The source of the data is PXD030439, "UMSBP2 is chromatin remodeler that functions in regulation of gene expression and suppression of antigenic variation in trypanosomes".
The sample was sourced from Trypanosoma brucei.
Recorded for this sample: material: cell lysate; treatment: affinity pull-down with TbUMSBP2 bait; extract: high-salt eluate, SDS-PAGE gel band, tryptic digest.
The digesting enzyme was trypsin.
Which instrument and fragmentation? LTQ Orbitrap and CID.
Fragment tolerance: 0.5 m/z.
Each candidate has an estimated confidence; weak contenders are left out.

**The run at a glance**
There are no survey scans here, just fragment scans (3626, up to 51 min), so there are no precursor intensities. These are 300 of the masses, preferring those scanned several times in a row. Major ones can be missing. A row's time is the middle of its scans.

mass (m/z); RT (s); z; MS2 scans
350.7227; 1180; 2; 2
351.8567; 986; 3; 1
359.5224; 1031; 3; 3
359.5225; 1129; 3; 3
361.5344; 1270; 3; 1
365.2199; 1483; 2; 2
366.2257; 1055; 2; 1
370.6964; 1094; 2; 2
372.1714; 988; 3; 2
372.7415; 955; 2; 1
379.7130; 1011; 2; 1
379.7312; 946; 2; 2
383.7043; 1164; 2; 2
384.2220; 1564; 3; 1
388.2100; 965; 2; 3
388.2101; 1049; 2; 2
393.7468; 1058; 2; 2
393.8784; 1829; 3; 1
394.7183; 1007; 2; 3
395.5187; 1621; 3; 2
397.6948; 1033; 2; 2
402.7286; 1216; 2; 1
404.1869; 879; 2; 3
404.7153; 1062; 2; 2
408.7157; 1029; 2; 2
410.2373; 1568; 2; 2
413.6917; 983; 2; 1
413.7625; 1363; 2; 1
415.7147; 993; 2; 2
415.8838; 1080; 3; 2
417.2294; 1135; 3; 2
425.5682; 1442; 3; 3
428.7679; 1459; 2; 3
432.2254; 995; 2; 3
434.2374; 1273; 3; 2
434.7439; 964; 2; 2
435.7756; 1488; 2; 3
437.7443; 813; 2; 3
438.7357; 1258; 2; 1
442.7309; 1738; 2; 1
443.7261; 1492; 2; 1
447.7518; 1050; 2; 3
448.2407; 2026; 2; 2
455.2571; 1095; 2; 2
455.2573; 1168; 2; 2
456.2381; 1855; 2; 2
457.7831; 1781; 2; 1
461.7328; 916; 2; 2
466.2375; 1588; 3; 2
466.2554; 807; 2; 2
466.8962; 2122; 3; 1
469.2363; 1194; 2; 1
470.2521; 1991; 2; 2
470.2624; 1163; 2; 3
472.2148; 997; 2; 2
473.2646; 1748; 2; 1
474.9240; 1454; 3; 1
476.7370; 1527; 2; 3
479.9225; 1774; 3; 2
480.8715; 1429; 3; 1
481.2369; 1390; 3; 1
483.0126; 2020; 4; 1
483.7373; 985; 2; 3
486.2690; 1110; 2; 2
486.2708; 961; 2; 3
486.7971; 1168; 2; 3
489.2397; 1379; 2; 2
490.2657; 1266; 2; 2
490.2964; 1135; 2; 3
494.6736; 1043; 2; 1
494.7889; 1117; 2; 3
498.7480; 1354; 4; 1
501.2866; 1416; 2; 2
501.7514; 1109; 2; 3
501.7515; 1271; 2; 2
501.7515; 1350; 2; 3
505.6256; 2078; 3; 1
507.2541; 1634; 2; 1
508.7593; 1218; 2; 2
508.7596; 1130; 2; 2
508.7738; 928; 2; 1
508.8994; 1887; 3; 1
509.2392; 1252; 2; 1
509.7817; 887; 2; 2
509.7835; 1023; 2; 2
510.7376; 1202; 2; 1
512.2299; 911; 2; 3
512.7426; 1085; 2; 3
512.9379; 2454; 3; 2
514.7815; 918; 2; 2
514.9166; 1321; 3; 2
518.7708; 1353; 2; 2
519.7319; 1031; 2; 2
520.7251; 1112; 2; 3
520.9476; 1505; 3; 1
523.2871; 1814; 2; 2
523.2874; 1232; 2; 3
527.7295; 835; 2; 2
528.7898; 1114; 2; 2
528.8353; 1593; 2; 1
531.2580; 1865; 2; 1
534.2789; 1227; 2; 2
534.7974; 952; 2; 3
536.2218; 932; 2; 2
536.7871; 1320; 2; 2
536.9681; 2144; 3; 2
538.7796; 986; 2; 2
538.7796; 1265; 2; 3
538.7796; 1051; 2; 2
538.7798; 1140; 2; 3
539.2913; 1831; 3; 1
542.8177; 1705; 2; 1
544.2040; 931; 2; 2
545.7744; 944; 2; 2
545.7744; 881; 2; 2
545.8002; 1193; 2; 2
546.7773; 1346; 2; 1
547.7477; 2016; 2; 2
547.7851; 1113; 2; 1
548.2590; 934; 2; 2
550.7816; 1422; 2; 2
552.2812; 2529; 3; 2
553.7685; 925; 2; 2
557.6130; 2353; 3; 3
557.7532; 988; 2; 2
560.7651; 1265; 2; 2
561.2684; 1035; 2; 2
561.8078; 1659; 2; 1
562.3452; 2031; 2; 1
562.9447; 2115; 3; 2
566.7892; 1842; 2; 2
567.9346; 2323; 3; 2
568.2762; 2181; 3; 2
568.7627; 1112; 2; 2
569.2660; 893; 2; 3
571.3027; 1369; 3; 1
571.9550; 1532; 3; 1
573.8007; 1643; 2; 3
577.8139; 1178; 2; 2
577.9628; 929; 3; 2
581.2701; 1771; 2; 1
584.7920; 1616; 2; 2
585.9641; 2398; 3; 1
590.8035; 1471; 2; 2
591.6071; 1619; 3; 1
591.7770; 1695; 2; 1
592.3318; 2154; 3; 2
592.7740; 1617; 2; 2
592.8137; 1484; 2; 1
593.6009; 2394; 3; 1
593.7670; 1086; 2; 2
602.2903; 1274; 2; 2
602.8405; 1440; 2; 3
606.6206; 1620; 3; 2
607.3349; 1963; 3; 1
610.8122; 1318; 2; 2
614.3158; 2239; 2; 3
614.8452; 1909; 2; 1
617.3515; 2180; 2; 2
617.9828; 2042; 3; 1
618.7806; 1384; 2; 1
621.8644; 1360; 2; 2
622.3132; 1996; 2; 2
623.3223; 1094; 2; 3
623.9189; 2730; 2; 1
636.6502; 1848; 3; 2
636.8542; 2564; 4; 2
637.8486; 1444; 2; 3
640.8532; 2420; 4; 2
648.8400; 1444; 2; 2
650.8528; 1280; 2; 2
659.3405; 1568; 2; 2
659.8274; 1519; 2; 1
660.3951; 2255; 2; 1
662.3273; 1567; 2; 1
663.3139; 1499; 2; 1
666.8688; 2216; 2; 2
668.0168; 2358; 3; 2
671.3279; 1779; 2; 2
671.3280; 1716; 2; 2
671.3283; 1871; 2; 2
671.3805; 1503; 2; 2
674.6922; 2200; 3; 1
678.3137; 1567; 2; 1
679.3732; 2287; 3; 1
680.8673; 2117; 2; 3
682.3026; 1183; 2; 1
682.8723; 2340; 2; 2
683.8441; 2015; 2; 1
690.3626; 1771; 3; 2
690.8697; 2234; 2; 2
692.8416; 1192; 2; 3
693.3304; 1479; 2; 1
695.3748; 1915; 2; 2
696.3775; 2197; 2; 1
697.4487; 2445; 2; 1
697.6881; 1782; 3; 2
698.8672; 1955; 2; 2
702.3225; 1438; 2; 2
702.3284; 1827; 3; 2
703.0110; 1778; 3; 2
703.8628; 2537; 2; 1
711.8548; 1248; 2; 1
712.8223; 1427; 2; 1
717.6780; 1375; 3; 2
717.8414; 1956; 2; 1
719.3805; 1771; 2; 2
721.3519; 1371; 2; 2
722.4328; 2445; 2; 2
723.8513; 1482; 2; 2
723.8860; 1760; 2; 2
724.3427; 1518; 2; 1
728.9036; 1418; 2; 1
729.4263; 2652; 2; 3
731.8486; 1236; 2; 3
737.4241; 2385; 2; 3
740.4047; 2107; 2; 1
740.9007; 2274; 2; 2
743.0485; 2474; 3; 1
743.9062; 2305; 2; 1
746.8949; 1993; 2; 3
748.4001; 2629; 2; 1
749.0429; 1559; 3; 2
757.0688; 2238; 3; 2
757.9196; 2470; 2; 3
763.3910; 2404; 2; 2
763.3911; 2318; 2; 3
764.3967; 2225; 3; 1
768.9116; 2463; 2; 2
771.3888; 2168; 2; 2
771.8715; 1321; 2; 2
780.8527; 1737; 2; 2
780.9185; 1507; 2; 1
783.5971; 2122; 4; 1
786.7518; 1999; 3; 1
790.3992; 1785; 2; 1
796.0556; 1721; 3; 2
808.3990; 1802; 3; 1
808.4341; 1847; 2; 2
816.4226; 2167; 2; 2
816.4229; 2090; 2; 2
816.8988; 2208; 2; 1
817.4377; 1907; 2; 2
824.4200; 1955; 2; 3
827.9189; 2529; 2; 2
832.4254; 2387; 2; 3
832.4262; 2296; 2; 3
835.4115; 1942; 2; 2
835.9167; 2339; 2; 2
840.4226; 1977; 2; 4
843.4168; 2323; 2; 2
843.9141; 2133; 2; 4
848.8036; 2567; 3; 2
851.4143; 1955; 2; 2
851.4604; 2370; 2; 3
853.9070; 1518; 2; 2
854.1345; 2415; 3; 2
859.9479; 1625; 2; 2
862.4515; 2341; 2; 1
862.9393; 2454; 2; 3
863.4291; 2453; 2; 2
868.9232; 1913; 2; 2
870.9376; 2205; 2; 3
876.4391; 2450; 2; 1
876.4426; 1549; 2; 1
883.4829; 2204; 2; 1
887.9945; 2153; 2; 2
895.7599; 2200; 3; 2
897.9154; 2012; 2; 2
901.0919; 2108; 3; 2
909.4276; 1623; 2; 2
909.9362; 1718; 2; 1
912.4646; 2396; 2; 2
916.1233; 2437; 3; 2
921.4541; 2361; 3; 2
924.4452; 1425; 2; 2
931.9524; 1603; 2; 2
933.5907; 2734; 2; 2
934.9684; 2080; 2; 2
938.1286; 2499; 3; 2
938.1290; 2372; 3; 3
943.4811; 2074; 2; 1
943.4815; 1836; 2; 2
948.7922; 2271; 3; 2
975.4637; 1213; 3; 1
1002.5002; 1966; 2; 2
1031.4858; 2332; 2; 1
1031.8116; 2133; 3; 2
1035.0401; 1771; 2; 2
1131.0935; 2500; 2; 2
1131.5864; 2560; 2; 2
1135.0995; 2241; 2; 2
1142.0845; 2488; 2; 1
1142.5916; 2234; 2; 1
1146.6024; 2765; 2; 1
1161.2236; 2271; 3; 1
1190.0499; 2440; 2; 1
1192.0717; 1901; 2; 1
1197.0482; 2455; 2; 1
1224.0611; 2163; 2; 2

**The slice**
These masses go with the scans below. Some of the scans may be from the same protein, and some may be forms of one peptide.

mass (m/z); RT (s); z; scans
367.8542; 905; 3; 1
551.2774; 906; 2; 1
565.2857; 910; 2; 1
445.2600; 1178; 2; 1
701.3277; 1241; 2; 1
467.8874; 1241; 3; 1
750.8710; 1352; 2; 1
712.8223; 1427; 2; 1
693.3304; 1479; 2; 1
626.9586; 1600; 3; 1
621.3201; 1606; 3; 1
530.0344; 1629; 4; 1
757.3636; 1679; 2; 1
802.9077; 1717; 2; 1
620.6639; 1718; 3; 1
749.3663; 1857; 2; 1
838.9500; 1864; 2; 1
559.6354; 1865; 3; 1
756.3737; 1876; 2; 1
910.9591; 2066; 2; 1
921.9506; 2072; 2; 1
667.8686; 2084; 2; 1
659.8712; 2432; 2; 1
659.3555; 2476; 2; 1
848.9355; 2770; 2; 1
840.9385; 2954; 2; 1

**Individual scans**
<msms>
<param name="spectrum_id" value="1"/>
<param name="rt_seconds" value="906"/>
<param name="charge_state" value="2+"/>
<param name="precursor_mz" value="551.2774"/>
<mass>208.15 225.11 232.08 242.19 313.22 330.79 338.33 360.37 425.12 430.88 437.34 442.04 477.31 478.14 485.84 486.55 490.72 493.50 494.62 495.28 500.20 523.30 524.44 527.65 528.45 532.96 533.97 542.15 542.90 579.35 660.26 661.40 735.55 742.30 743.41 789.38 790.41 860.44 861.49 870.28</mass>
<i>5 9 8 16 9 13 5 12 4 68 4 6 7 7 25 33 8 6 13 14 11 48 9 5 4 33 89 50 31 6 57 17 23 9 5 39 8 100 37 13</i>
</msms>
Explained peaks:
225.11	b2-17
232.08	y2
242.19	b2
313.22	b3
330.79	y5^2
360.37	y3
425.12	b4-17
430.88	y7^2
485.84	y8-18^2
494.62	y8^2
523.30	y4
524.44	y4 13C
542.15	parent-18^2
579.35	b5
660.26	y5
661.40	y5 13C
742.30	b6
743.41	b6 13C
789.38	y6
790.41	y6 13C
860.44	y7
861.49	y7 13C
Proposed sequence: LQAEHYQGR
Certainty: 0.99
Source protein: CCT-beta (Tb11.42.0003, Q386W9)

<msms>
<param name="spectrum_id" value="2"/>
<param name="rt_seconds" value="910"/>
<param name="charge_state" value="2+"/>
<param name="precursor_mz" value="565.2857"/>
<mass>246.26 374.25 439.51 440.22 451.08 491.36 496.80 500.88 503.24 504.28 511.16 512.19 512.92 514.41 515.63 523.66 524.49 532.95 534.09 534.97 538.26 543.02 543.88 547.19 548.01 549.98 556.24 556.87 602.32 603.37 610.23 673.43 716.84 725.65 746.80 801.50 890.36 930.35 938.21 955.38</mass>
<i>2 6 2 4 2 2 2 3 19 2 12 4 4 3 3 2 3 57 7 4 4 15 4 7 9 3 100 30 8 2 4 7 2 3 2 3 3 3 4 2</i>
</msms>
Explained peaks:
246.26	y2
374.25	y3
440.22	b4-17
503.24	y4
504.28	y4 13C
511.16	b5-17
512.19	b5-17 13C
556.24	parent-18^2
602.32	y5
603.37	y5 13C
610.23	b6-17
673.43	y6
801.50	y7
955.38	b9
Proposed sequence: QAEQAVEQAR
Certainty: 0.99
Source protein: EF-hand domain-containing protein (Tb11.01.3960, Q382W6)

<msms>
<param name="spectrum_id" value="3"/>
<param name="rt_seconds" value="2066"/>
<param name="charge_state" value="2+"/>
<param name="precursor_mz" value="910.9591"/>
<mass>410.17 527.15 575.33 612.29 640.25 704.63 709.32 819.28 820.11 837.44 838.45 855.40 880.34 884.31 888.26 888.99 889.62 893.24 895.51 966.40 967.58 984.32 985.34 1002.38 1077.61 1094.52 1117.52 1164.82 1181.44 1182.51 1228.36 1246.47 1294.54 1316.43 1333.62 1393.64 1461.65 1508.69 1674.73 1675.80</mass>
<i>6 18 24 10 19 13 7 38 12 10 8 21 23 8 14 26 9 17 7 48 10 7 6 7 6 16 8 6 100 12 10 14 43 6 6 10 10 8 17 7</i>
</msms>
Explained peaks:
410.17	b5-18
527.15	b6
575.33	y5
612.29	a7
640.25	b7
709.32	b8-18
819.28	y7
820.11	y7 13C
837.44	b9-18
855.40	b9
966.40	y8
967.58	y8 13C
984.32	b10-18
1002.38	b10
1094.52	y9
1117.52	b11
1181.44	y10
1182.51	y10 13C
1246.47	b12
1294.54	y11
1316.43	b13-17
1333.62	b13
1393.64	y12
1461.65	b14
1508.69	y13
1674.73	b16
1675.80	b16 13C
Proposed sequence: ALGADVLSQFDESQNVK
Certainty: 0.99
Source protein: CCT-beta (Tb11.42.0003, Q386W9)

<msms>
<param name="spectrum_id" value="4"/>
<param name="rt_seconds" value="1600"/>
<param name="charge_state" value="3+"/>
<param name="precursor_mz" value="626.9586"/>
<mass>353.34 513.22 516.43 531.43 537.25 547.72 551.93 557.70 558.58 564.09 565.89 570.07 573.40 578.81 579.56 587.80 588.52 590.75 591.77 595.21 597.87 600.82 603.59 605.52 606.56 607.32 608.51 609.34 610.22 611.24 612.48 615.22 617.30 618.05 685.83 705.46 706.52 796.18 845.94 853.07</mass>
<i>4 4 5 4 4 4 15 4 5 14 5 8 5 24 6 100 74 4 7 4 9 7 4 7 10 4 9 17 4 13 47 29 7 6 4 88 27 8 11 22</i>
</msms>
Explained peaks:
537.25	y4
578.81	b11-18^2
587.80	b11^2
608.51	y5
615.22	b6
705.46	y6
706.52	y6 13C
845.94	y15^2
853.07	b16^2
Proposed sequence: STTAESYAPIDPAAYKR with a calcium ion in place of two protons (+37.947 Da); the site is not settled
Certainty: 0.40
Source protein: Microtubule-associated protein 2 (Tb10.v4.0052, Q4FKN8), if the peptide is right

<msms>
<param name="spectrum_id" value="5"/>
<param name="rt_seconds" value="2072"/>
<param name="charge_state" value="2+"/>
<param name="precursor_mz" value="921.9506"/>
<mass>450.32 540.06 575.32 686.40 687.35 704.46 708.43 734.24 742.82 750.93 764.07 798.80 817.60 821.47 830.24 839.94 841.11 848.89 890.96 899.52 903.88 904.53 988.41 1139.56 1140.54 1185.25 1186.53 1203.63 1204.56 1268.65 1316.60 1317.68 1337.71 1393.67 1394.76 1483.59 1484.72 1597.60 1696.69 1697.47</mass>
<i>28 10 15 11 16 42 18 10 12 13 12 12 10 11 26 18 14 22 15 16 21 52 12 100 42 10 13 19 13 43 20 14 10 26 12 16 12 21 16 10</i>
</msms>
Relative to scan 3, this peptide measures about 21.98 Da heavier. Recurring here: that scan's y5. Shifted by that mass: that scan's b11 to 1139.56, b12 to 1268.65, b14 to 1483.59, b16 to 1696.69, y8 to 988.41.
Explained peaks:
575.32	y5
686.40	y6-18
687.35	y6-17
704.46	y6
708.43	y12^2
830.24	y15^2
988.41	y8
1139.56	b11
1140.54	b11 13C
1186.53	y10-17
1203.63	y10
1204.56	y10 13C
1268.65	b12
1316.60	y11
1317.68	y11 13C
1337.71	b13-18
1483.59	b14
1484.72	b14 13C
1597.60	b15
1696.69	b16
Proposed sequence: ALGADVLSQFDESQNVK + a sodium ion in place of a proton (+21.982 Da) (site open)
Certainty: 0.90
Source protein: CCT-beta (Tb11.42.0003, Q386W9)

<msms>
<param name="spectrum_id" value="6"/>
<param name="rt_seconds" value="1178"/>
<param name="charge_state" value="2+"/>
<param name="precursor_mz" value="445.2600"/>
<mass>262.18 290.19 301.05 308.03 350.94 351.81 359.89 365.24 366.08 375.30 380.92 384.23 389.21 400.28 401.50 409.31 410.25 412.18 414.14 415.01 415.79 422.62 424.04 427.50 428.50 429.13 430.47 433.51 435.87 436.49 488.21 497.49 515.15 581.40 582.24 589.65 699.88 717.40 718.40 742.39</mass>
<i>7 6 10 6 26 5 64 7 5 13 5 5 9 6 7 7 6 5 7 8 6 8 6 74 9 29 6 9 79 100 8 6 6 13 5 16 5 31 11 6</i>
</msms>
Explained peaks:
262.18	y2
301.05	b4
375.30	y3
384.23	b5-18
436.49	parent-18^2
488.21	y4
515.15	b6
717.40	y7
718.40	y7 13C
Proposed sequence: ATGATIISR
Certainty: 0.90
Source protein: T-complex protein 1 subunit gamma (Tb08.28L1.90, Q57YZ8)

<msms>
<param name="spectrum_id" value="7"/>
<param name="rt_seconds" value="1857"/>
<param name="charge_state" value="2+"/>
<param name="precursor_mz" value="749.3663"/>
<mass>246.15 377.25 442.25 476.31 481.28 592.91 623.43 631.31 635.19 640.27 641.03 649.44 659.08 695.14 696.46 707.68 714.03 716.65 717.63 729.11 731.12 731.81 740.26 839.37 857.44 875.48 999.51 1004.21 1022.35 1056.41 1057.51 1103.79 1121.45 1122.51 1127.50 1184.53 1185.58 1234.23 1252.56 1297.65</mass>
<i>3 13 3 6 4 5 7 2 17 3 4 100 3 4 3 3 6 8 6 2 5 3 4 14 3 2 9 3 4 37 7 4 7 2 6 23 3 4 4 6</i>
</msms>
Explained peaks:
246.15	y2
377.25	y3
442.25	b5
476.31	y4
481.28	b6-18
592.91	y11^2
623.43	y5
631.31	a7
649.44	y12^2
839.37	y7
857.44	b9-18
875.48	b9
999.51	y8
1022.35	b10
1056.41	y9
1057.51	y9 13C
1121.45	b11
1122.51	b11 13C
1127.50	y10
1184.53	y11
1185.58	y11 13C
1252.56	b12
1297.65	y12
Proposed sequence: TVLGAGC[+57.0215]SEFVMAR
Certainty: 0.99
Source protein: CCT-beta (Tb11.42.0003, Q386W9)

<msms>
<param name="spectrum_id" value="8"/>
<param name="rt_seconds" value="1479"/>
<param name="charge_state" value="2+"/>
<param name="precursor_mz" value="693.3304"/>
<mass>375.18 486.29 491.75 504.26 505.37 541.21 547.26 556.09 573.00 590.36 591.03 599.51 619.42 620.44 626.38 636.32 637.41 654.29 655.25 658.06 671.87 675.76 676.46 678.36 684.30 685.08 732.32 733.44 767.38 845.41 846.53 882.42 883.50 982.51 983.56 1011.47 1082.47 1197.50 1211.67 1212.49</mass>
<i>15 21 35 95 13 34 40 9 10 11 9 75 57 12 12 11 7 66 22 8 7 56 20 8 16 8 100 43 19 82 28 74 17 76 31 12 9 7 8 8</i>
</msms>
Explained peaks:
375.18	y3
486.29	y4-18
491.75	y8^2
504.26	y4
505.37	y4 13C
541.21	b5
556.09	y9^2
590.36	y10-18^2
599.51	y10^2
619.42	y5
620.44	y5 13C
636.32	b6-18
654.29	b6
655.25	b6 13C
684.30	parent-18^2
732.32	y6
733.44	y6 13C
767.38	b7
845.41	y7
846.53	y7 13C
882.42	b8
883.50	b8 13C
982.51	y8
983.56	y8 13C
1011.47	b9
1082.47	b10
1197.50	y10
1211.67	b11
1212.49	b11 13C
Proposed sequence: GMSQHILDEAER
Certainty: 0.99
Source protein: CCT-beta (Tb11.42.0003, Q386W9)

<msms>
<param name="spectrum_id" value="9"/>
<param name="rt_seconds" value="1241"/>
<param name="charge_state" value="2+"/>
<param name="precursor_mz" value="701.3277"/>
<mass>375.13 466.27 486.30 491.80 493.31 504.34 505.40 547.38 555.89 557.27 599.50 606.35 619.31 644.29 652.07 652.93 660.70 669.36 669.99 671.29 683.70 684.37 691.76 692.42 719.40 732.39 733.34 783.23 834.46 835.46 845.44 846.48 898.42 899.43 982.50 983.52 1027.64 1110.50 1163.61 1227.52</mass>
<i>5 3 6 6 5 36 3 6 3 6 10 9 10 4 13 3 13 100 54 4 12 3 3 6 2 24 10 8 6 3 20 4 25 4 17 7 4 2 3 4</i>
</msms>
Relative to scan 8, the neutral mass is about 15.99 Da heavier. The peaks in common include that scan's y4, y5, y6, y7, y8, y8^2, y9^2 and y10^2. Shifted by that mass: scan 8's b5 to 557.27, b8 to 898.42, b11 to 1227.52.
Explained peaks:
375.13	y3
486.30	y4-18
491.80	y8^2
504.34	y4
505.40	y4 13C
555.89	y9^2
557.27	b5
599.50	y10^2
619.31	y5
692.42	parent-18^2
732.39	y6
733.34	y6 13C
845.44	y7
846.48	y7 13C
898.42	b8
899.43	b8 13C
982.50	y8
983.52	y8 13C
1110.50	y9
1227.52	b11
Proposed sequence: GM[+15.9949]SQHILDEAER
Certainty: 0.99
Source protein: CCT-beta (Tb11.42.0003, Q386W9)

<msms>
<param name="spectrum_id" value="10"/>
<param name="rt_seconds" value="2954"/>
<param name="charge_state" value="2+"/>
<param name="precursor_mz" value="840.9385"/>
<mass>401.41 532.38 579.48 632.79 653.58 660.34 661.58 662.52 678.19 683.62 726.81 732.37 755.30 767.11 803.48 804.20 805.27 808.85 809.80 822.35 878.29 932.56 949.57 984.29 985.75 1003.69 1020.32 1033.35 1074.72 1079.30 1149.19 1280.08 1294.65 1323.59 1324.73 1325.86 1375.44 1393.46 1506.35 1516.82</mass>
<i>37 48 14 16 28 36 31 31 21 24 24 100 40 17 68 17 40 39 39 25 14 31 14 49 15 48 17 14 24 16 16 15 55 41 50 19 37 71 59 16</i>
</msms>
Explained peaks:
401.41	y3
532.38	y4
579.48	a6
660.34	b7-18
678.19	b7
732.37	y6
803.48	y7
878.29	b9
932.56	y8
949.57	b10
1003.69	y9
1020.32	b11
1074.72	y10
1294.65	y12
1393.46	b14
Proposed sequence: SSVLGYAAEAAEMILR
Certainty: 0.99
Source protein: CCT-beta (Tb11.42.0003, Q386W9)

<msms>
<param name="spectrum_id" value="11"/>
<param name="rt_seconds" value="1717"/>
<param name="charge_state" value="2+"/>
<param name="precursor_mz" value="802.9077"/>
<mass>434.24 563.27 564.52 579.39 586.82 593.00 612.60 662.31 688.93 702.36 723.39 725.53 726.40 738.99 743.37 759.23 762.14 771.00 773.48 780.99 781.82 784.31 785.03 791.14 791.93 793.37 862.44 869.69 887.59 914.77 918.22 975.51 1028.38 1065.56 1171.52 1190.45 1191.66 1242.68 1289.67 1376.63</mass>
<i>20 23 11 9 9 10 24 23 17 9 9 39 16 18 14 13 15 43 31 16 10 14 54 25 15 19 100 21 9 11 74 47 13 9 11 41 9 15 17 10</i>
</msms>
Explained peaks:
434.24	y4
563.27	y5
662.31	y6
688.93	y13^2
743.37	b7
862.44	y8
975.51	y9
1171.52	b11
1190.45	y11
1242.68	b12
1289.67	y12
1376.63	y13
Proposed sequence: VESVSQLAEVEASEK
Certainty: 0.99
Source protein: CCT-beta (Tb11.42.0003, Q386W9)

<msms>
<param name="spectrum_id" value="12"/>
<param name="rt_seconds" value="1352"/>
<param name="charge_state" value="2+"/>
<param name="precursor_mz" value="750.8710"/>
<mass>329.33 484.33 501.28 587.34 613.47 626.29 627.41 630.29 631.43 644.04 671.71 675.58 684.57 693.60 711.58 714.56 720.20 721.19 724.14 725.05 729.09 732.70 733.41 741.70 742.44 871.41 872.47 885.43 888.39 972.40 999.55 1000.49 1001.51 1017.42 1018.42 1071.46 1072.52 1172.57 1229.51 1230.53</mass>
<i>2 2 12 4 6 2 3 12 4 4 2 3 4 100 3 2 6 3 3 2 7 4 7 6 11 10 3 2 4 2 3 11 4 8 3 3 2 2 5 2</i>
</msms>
Explained peaks:
501.28	y5
613.47	b5
630.29	y6
631.43	y6 13C
644.04	y11^2
693.60	y12^2
871.41	b7
872.47	b7 13C
888.39	y8
999.55	y9-18
1000.49	b8
1001.51	b8 13C
1017.42	y9
1018.42	y9 13C
1071.46	b9
1072.52	b9 13C
1172.57	b10
1229.51	b11
1230.53	b11 13C
Proposed sequence: DVLREEEEATGPR
Certainty: 0.99
Source protein: Microtubule-associated protein 2 (Tb10.v4.0052, Q4FKN8)

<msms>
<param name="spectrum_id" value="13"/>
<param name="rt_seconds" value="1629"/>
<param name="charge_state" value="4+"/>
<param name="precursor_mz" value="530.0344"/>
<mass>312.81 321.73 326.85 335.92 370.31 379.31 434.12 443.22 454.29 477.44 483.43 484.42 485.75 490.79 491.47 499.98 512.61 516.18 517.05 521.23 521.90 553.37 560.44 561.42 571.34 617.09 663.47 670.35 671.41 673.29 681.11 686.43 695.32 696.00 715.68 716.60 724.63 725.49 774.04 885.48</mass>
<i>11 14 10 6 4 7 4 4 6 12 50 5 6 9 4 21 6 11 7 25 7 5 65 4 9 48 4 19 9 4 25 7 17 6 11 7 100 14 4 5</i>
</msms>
Explained peaks:
335.92	b6^2
379.31	b7^2
443.22	b8^2
483.43	y13^3
490.79	b9-18^2
499.98	b9^2
553.37	b5-18
560.44	y10^2
571.34	b5
617.09	y11^2
670.35	b6
671.41	b6 13C
681.11	y12^2
724.63	y13^2
774.04	y14^2
885.48	b8
Proposed sequence: VRVESVSQLAEVEASEKEK
Certainty: 0.90
Source protein: CCT-beta (Tb11.42.0003, Q386W9)

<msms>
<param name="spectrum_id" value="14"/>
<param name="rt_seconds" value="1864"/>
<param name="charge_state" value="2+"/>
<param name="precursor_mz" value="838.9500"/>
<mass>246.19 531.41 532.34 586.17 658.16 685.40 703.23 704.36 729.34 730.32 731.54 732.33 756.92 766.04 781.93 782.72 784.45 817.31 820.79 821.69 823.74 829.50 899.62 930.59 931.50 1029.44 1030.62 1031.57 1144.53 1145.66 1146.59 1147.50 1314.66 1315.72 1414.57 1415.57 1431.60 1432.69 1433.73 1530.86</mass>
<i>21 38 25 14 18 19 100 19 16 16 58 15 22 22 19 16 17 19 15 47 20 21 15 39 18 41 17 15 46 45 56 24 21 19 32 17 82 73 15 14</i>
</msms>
Explained peaks:
246.19	y2
531.41	y5
658.16	y13^2
685.40	y7-18
703.23	y7
704.36	y7 13C
729.34	b7-18
730.32	b7-17
731.54	y14^2
766.04	b15^2
781.93	y15^2
930.59	y9
931.50	y9 13C
1029.44	y10
1030.62	y10 13C
1144.53	y11
1146.59	b11
1147.50	b11 13C
1314.66	y13
1315.72	y13 13C
1414.57	b14-17
1415.57	b14-17 13C
1431.60	b14
1432.69	b14 13C
1530.86	b15
Proposed sequence: NTFGIDVVKGDVADVK
Certainty: 0.99
Source protein: CCT-beta (Tb11.42.0003, Q386W9)

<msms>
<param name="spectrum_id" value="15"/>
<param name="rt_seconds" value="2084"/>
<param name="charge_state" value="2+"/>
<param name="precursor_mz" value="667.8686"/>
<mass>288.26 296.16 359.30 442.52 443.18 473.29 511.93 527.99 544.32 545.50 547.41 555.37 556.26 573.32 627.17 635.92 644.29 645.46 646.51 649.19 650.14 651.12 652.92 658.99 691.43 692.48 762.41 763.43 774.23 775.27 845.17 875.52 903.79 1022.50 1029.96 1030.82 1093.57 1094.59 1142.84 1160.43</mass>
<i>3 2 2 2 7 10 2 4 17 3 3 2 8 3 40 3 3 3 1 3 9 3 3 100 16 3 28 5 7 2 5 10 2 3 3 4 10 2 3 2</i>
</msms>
Explained peaks:
288.26	y2
296.16	b3-17
359.30	y3
443.18	b4-17
473.29	y4
544.32	y5
545.50	y5 13C
547.41	y10^2
555.37	b5-18
556.26	b5-17
573.32	b5
644.29	b6
658.99	parent-18^2
691.43	y6
692.48	y6 13C
762.41	y7
875.52	y8
1022.50	y9
1093.57	y10
1094.59	y10 13C
Proposed sequence: QLAM[+15.9949]IAFANALR
Certainty: 0.99
Source protein: CCT-beta (Tb11.42.0003, Q386W9)

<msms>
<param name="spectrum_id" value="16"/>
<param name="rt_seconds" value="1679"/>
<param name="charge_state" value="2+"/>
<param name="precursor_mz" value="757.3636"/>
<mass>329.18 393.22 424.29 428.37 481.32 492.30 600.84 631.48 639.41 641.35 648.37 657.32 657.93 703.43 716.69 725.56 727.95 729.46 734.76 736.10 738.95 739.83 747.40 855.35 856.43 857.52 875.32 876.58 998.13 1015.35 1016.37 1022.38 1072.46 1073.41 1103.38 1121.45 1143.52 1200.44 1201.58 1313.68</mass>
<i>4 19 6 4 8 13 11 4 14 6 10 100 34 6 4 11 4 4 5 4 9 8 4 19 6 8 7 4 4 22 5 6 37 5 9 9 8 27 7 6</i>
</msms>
Compared with scan 7, the neutral mass is about 15.99 Da heavier. Shared peaks include scan 7's b9, b10 and b11. Shifted by that mass: that scan's y3 to 393.22, y4 to 492.30, y5 to 639.41, y7 to 855.35, y8 to 1015.35.
Explained peaks:
393.22	y3
424.29	b5-18
428.37	y7^2
481.32	b6-18
492.30	y4
600.84	y11^2
639.41	y5
641.35	b7-18
648.37	y12-18^2
657.32	y12^2
855.35	y7
856.43	y7 13C
857.52	b9-18
875.32	b9
1015.35	y8
1016.37	y8 13C
1022.38	b10
1072.46	y9
1073.41	y9 13C
1103.38	b11-18
1121.45	b11
1143.52	y10
1200.44	y11
1201.58	y11 13C
1313.68	y12
Proposed sequence: TVLGAGC[+57.0215]SEFVM[+15.9949]AR
Certainty: 0.99
Source protein: CCT-beta (Tb11.42.0003, Q386W9)

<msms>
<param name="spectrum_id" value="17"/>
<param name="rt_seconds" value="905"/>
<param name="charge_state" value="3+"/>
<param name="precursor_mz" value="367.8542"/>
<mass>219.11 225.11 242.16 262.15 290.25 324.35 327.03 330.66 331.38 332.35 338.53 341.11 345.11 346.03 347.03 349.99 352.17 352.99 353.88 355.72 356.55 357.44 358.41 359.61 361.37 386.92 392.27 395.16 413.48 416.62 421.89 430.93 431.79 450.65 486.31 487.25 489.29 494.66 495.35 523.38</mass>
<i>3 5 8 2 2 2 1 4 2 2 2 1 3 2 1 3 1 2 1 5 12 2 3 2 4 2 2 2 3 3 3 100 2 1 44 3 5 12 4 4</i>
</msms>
Same neutral mass as scan 1, in a different charge state and at about the same time. The peaks in common include scan 1's b2, y4, y7^2 and y8^2.
Explained peaks:
225.11	b2-17
242.16	b2
430.93	y7^2
494.66	y8^2
523.38	y4
Proposed sequence: LQAEHYQGR
Certainty: 0.99
Source protein: CCT-beta (Tb11.42.0003, Q386W9)

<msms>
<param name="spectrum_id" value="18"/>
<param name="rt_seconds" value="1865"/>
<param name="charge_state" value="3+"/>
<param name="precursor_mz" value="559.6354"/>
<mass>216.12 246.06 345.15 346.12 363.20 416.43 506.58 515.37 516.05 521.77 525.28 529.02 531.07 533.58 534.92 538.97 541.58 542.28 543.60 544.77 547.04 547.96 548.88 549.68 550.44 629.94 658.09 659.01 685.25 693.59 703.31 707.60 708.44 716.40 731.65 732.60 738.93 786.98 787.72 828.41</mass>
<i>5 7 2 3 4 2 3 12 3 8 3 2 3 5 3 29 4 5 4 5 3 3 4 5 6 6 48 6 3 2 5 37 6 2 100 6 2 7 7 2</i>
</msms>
The same neutral mass as scan 14, in a different charge state and at about the same time. Shared peaks include scan 14's y2, y7, y13^2 and y14^2.
Explained peaks:
216.12	b2
246.06	y2
345.15	b3-18
346.12	b3-17
363.20	b3
515.37	y10^2 or b5-18
658.09	y13^2
703.31	y7
707.60	b14-18^2
716.40	b14^2
731.65	y14^2
Proposed sequence: NTFGIDVVKGDVADVK
Certainty: 0.99
Source protein: CCT-beta (Tb11.42.0003, Q386W9)

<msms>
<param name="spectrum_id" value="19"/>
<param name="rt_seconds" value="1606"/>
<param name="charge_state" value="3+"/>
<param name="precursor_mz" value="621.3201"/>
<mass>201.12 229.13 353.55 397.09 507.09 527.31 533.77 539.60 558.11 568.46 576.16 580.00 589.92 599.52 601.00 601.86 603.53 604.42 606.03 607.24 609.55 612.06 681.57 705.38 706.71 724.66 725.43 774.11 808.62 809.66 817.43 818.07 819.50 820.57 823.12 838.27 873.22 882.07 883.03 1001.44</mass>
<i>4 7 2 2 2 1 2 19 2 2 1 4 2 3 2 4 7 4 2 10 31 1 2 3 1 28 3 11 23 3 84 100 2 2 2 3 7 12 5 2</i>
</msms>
Explained peaks:
201.12	a2
229.13	b2
724.66	y13^2
774.11	y14^2
808.62	y15-18^2
817.43	y15^2
882.07	y16^2
Proposed sequence: VESVSQLAEVEASEKEK
Certainty: 0.90
Source protein: CCT-beta (Tb11.42.0003, Q386W9)

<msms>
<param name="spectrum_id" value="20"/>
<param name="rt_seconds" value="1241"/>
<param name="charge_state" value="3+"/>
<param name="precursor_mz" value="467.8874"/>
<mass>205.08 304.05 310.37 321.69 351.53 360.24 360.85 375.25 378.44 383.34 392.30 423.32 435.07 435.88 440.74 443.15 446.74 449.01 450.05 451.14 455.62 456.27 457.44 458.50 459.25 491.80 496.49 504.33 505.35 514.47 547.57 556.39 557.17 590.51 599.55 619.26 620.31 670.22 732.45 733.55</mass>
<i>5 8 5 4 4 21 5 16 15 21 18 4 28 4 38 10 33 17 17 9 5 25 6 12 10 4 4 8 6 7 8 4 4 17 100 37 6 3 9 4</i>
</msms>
The same neutral mass as scan 9, in a different charge state and at about the same time. Shared peaks include that scan's y3, y4, y5, y6, y8^2 and y10^2.
Explained peaks:
205.08	b2
304.05	y2
310.37	y5^2
375.25	y3
383.34	b7-18^2
392.30	b7^2
423.32	y7^2
440.74	b8-18^2
491.80	y8^2
504.33	y4
514.47	b9^2
590.51	y10-18^2
599.55	y10^2
619.26	y5
620.31	y5 13C
670.22	b6
732.45	y6
733.55	y6 13C
Proposed sequence: GM[+15.9949]SQHILDEAER
Certainty: 0.99
Source protein: CCT-beta (Tb11.42.0003, Q386W9)

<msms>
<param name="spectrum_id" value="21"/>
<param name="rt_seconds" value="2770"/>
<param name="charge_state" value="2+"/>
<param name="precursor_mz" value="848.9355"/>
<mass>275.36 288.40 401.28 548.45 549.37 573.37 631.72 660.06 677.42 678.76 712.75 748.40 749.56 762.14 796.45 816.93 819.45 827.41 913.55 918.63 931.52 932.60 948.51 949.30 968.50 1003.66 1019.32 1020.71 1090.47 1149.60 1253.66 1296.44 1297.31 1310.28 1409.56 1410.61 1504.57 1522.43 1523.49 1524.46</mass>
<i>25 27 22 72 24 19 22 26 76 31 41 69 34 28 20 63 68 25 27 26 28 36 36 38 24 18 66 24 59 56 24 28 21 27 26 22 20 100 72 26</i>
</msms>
Against scan 10, the neutral mass is about 15.99 Da heavier. The peaks in common include scan 10's b10, b11 and y3. Shifted by that mass: that scan's b14 to 1409.56, y4 to 548.45, y6 to 748.40, y7 to 819.45, y8 to 948.51.
Explained peaks:
288.40	y2
401.28	y3
548.45	y4
549.37	y4 13C
677.42	y5
712.75	y13^2
748.40	y6
749.56	y6 13C
762.14	y14^2
796.45	y15-18^2
819.45	y7
931.52	b10-18 or y8-17
948.51	y8
949.30	b10
1019.32	y9
1020.71	b11
1090.47	y10
1149.60	b12
1253.66	y11
1296.44	b13
1297.31	b13 13C
1409.56	b14
1410.61	b14 13C
Proposed sequence: SSVLGYAAEAAEM[+15.9949]ILR
Certainty: 0.99
Source protein: CCT-beta (Tb11.42.0003, Q386W9)

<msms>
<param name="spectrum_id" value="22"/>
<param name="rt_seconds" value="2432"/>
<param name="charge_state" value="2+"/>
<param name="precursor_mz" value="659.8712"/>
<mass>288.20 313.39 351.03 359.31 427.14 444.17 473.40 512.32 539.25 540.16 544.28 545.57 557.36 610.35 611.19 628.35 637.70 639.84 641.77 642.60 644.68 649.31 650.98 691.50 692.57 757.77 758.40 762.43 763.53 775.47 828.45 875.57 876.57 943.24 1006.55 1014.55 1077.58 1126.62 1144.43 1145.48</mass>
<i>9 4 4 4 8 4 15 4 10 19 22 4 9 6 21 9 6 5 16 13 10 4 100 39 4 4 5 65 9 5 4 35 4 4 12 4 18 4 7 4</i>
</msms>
Compared with scan 15, this peptide measures about 15.99 Da lighter. Recurring here: that scan's y2, y3, y4, y5, y6, y7 and y8. Shifted by that mass: scan 15's b5 to 557.36, b6 to 628.35, y9 to 1006.55, y10 to 1077.58.
Explained peaks:
288.20	y2
359.31	y3
427.14	b4-17
444.17	b4
473.40	y4
539.25	b5-18
540.16	b5-17
544.28	y5
557.36	b5
610.35	b6-18
628.35	b6
650.98	parent-18^2
691.50	y6
692.57	y6 13C
758.40	b7-17
762.43	y7
763.53	y7 13C
775.47	b7
828.45	b8-18
875.57	y8
876.57	y8 13C
1006.55	y9
1014.55	b10-17
1077.58	y10
1126.62	b11-18
Proposed sequence: QLAMIAFANALR
Certainty: 0.99
Source protein: CCT-beta (Tb11.42.0003, Q386W9)

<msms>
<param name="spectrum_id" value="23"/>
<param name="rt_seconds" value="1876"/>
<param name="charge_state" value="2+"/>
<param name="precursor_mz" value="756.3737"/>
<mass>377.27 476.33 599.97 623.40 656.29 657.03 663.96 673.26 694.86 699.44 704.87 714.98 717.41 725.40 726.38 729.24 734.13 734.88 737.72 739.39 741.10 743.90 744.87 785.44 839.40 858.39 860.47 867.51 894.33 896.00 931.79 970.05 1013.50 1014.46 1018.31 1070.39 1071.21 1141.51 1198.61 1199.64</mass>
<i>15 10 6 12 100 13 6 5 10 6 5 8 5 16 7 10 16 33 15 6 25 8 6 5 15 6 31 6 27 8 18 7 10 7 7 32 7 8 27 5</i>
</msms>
Relative to scan 7, this peptide measures about 14.01 Da heavier. Shared peaks include scan 7's y3, y4, y5 and y7. Shifted by that mass, divided by the ion's charge: that scan's y8 to 1013.50, y9 to 1070.39, y10 to 1141.51, y11 to 1198.61, y11^2 to 599.97.
Explained peaks:
377.27	y3
476.33	y4
599.97	y11^2
623.40	y5
656.29	y12^2
673.26	b7
839.40	y7
1013.50	y8
1014.46	y8 13C
1070.39	y9
1071.21	y9 13C
1141.51	y10
1198.61	y11
1199.64	y11 13C
Proposed sequence: TVLGAGC[+71.0371]SEFVMAR
Certainty: 0.90
Source protein: CCT-beta (Tb11.42.0003, Q386W9)

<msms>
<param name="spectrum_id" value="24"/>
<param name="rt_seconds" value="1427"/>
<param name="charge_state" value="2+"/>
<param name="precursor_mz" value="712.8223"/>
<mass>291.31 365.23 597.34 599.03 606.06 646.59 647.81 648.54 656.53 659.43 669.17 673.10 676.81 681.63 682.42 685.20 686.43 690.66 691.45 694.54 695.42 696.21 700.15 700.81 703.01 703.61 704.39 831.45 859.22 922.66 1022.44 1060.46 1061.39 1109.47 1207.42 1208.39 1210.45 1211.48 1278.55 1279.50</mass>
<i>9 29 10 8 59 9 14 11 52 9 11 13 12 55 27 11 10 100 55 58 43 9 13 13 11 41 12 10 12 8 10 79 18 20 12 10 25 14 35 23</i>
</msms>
Explained peaks: none made
Proposed sequence: unidentified

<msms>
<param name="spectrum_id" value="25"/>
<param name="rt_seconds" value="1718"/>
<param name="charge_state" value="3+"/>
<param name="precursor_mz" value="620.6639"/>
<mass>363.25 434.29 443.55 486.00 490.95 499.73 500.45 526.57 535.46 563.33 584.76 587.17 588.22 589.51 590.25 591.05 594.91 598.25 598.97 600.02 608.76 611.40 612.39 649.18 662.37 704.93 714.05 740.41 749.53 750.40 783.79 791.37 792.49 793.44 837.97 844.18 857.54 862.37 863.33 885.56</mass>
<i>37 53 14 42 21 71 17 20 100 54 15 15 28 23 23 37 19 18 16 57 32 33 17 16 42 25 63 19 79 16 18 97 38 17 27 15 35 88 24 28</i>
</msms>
Compared with scan 11, this peptide measures about 255.17 Da heavier. Shared peaks include that scan's y4, y5, y6 and y8.
Explained peaks:
363.25	y3
434.29	y4
443.55	b8^2
490.95	b9-18^2
499.73	b9^2
526.57	b10-18^2
535.46	b10^2
563.33	y5
600.02	b11^2
662.37	y6
704.93	b13-18^2
714.05	b13^2
740.41	b7-17 or b14-18^2
749.53	b14^2
791.37	y7
792.49	y7 13C
857.54	b16^2
862.37	y8
863.33	y8 13C
885.56	b8
Proposed sequence: VRVESVSQLAEVEASEK
Certainty: 0.99
Source protein: CCT-beta (Tb11.42.0003, Q386W9)

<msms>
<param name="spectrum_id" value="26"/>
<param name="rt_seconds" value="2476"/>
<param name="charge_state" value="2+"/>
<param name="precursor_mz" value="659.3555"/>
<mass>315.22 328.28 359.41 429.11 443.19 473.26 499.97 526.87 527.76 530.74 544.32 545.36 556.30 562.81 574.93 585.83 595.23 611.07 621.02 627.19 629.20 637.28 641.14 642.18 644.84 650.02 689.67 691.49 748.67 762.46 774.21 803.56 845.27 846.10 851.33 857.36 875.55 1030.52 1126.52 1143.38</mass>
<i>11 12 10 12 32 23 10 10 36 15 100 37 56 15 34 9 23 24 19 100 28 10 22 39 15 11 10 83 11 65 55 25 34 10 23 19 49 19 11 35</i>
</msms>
Relative to scan 15, this peptide measures about 17.03 Da lighter. The peaks in common include scan 15's y3, y4, y5, y6, y7 and y8. Shifted by that mass: scan 15's b5 to 556.30, b6 to 627.19.
Explained peaks:
359.41	y3
443.19	b4
473.26	y4
544.32	y5
545.36	y5 13C
556.30	b5
627.19	b6
691.49	y6
762.46	y7
845.27	b8
846.10	b8 13C
875.55	y8
1030.52	b10
1126.52	b11-17
Proposed sequence: [-17.0265]-QLAM[+15.9949]IAFANALR
Certainty: 0.99
Source protein: CCT-beta (Tb11.42.0003, Q386W9)

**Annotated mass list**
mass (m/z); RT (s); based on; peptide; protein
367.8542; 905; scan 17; LQAEHYQGR; CCT-beta (Q386W9)
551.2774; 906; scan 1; LQAEHYQGR; CCT-beta (Q386W9)
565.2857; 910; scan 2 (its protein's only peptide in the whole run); QAEQAVEQAR; EF-hand domain-containing protein (Q382W6) (rests on one peptide)
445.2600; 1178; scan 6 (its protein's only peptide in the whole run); ATGATIISR; Tb08.28L1.90 (rests on one peptide)
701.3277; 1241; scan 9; GM[+15.9949]SQHILDEAER; CCT-beta (Q386W9)
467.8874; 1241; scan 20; GM[+15.9949]SQHILDEAER; CCT-beta (Q386W9)
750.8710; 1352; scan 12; DVLREEEEATGPR; Microtubule-associated protein 2 (Q4FKN8)
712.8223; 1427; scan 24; unassigned; -
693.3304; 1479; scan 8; GMSQHILDEAER; CCT-beta (Q386W9)
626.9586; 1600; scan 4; STTAESYAPIDPAAYKR + a calcium ion in place of two protons (+37.947 Da) (site open) (only a guess); Microtubule-associated protein 2 (Q4FKN8), if the peptide is right
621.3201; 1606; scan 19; VESVSQLAEVEASEKEK; CCT-beta (Q386W9)
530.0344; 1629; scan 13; VRVESVSQLAEVEASEKEK; CCT-beta (Q386W9)
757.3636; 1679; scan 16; TVLGAGC[+57.0215]SEFVM[+15.9949]AR; CCT-beta (Q386W9)
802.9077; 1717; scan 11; VESVSQLAEVEASEK; CCT-beta (Q386W9)
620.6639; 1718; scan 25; VRVESVSQLAEVEASEK; CCT-beta (Q386W9)
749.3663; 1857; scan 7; TVLGAGC[+57.0215]SEFVMAR; CCT-beta (Q386W9)
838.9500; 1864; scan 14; NTFGIDVVKGDVADVK; CCT-beta (Q386W9)
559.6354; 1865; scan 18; NTFGIDVVKGDVADVK; CCT-beta (Q386W9)
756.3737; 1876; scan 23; TVLGAGC[+71.0371]SEFVMAR; CCT-beta (Q386W9)
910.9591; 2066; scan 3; ALGADVLSQFDESQNVK; CCT-beta (Q386W9)
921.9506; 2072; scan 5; ALGADVLSQFDESQNVK with a sodium ion in place of a proton (+21.982 Da) (unlocalised); CCT-beta (Q386W9)
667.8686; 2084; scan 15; QLAM[+15.9949]IAFANALR; CCT-beta (Q386W9)
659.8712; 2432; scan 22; QLAMIAFANALR; CCT-beta (Q386W9)
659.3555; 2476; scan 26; [-17.0265]-QLAM[+15.9949]IAFANALR; CCT-beta (Q386W9)
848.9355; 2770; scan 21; SSVLGYAAEAAEM[+15.9949]ILR; CCT-beta (Q386W9)
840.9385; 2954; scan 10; SSVLGYAAEAAEMILR; CCT-beta (Q386W9)

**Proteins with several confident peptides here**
- Scans 1, 3, 5, 7, 8, 9, 10, 11, 13, 14, 15, 16, 17, 18, 19, 20, 21, 22, 23, 25 and 26: 11 peptides of CCT-beta (Tb11.42.0003, Q386W9). These scans cover residues 255-273, 325-341, 376-387, 405-418, 432-443, 464-488 and 500-515 of its 529 residues.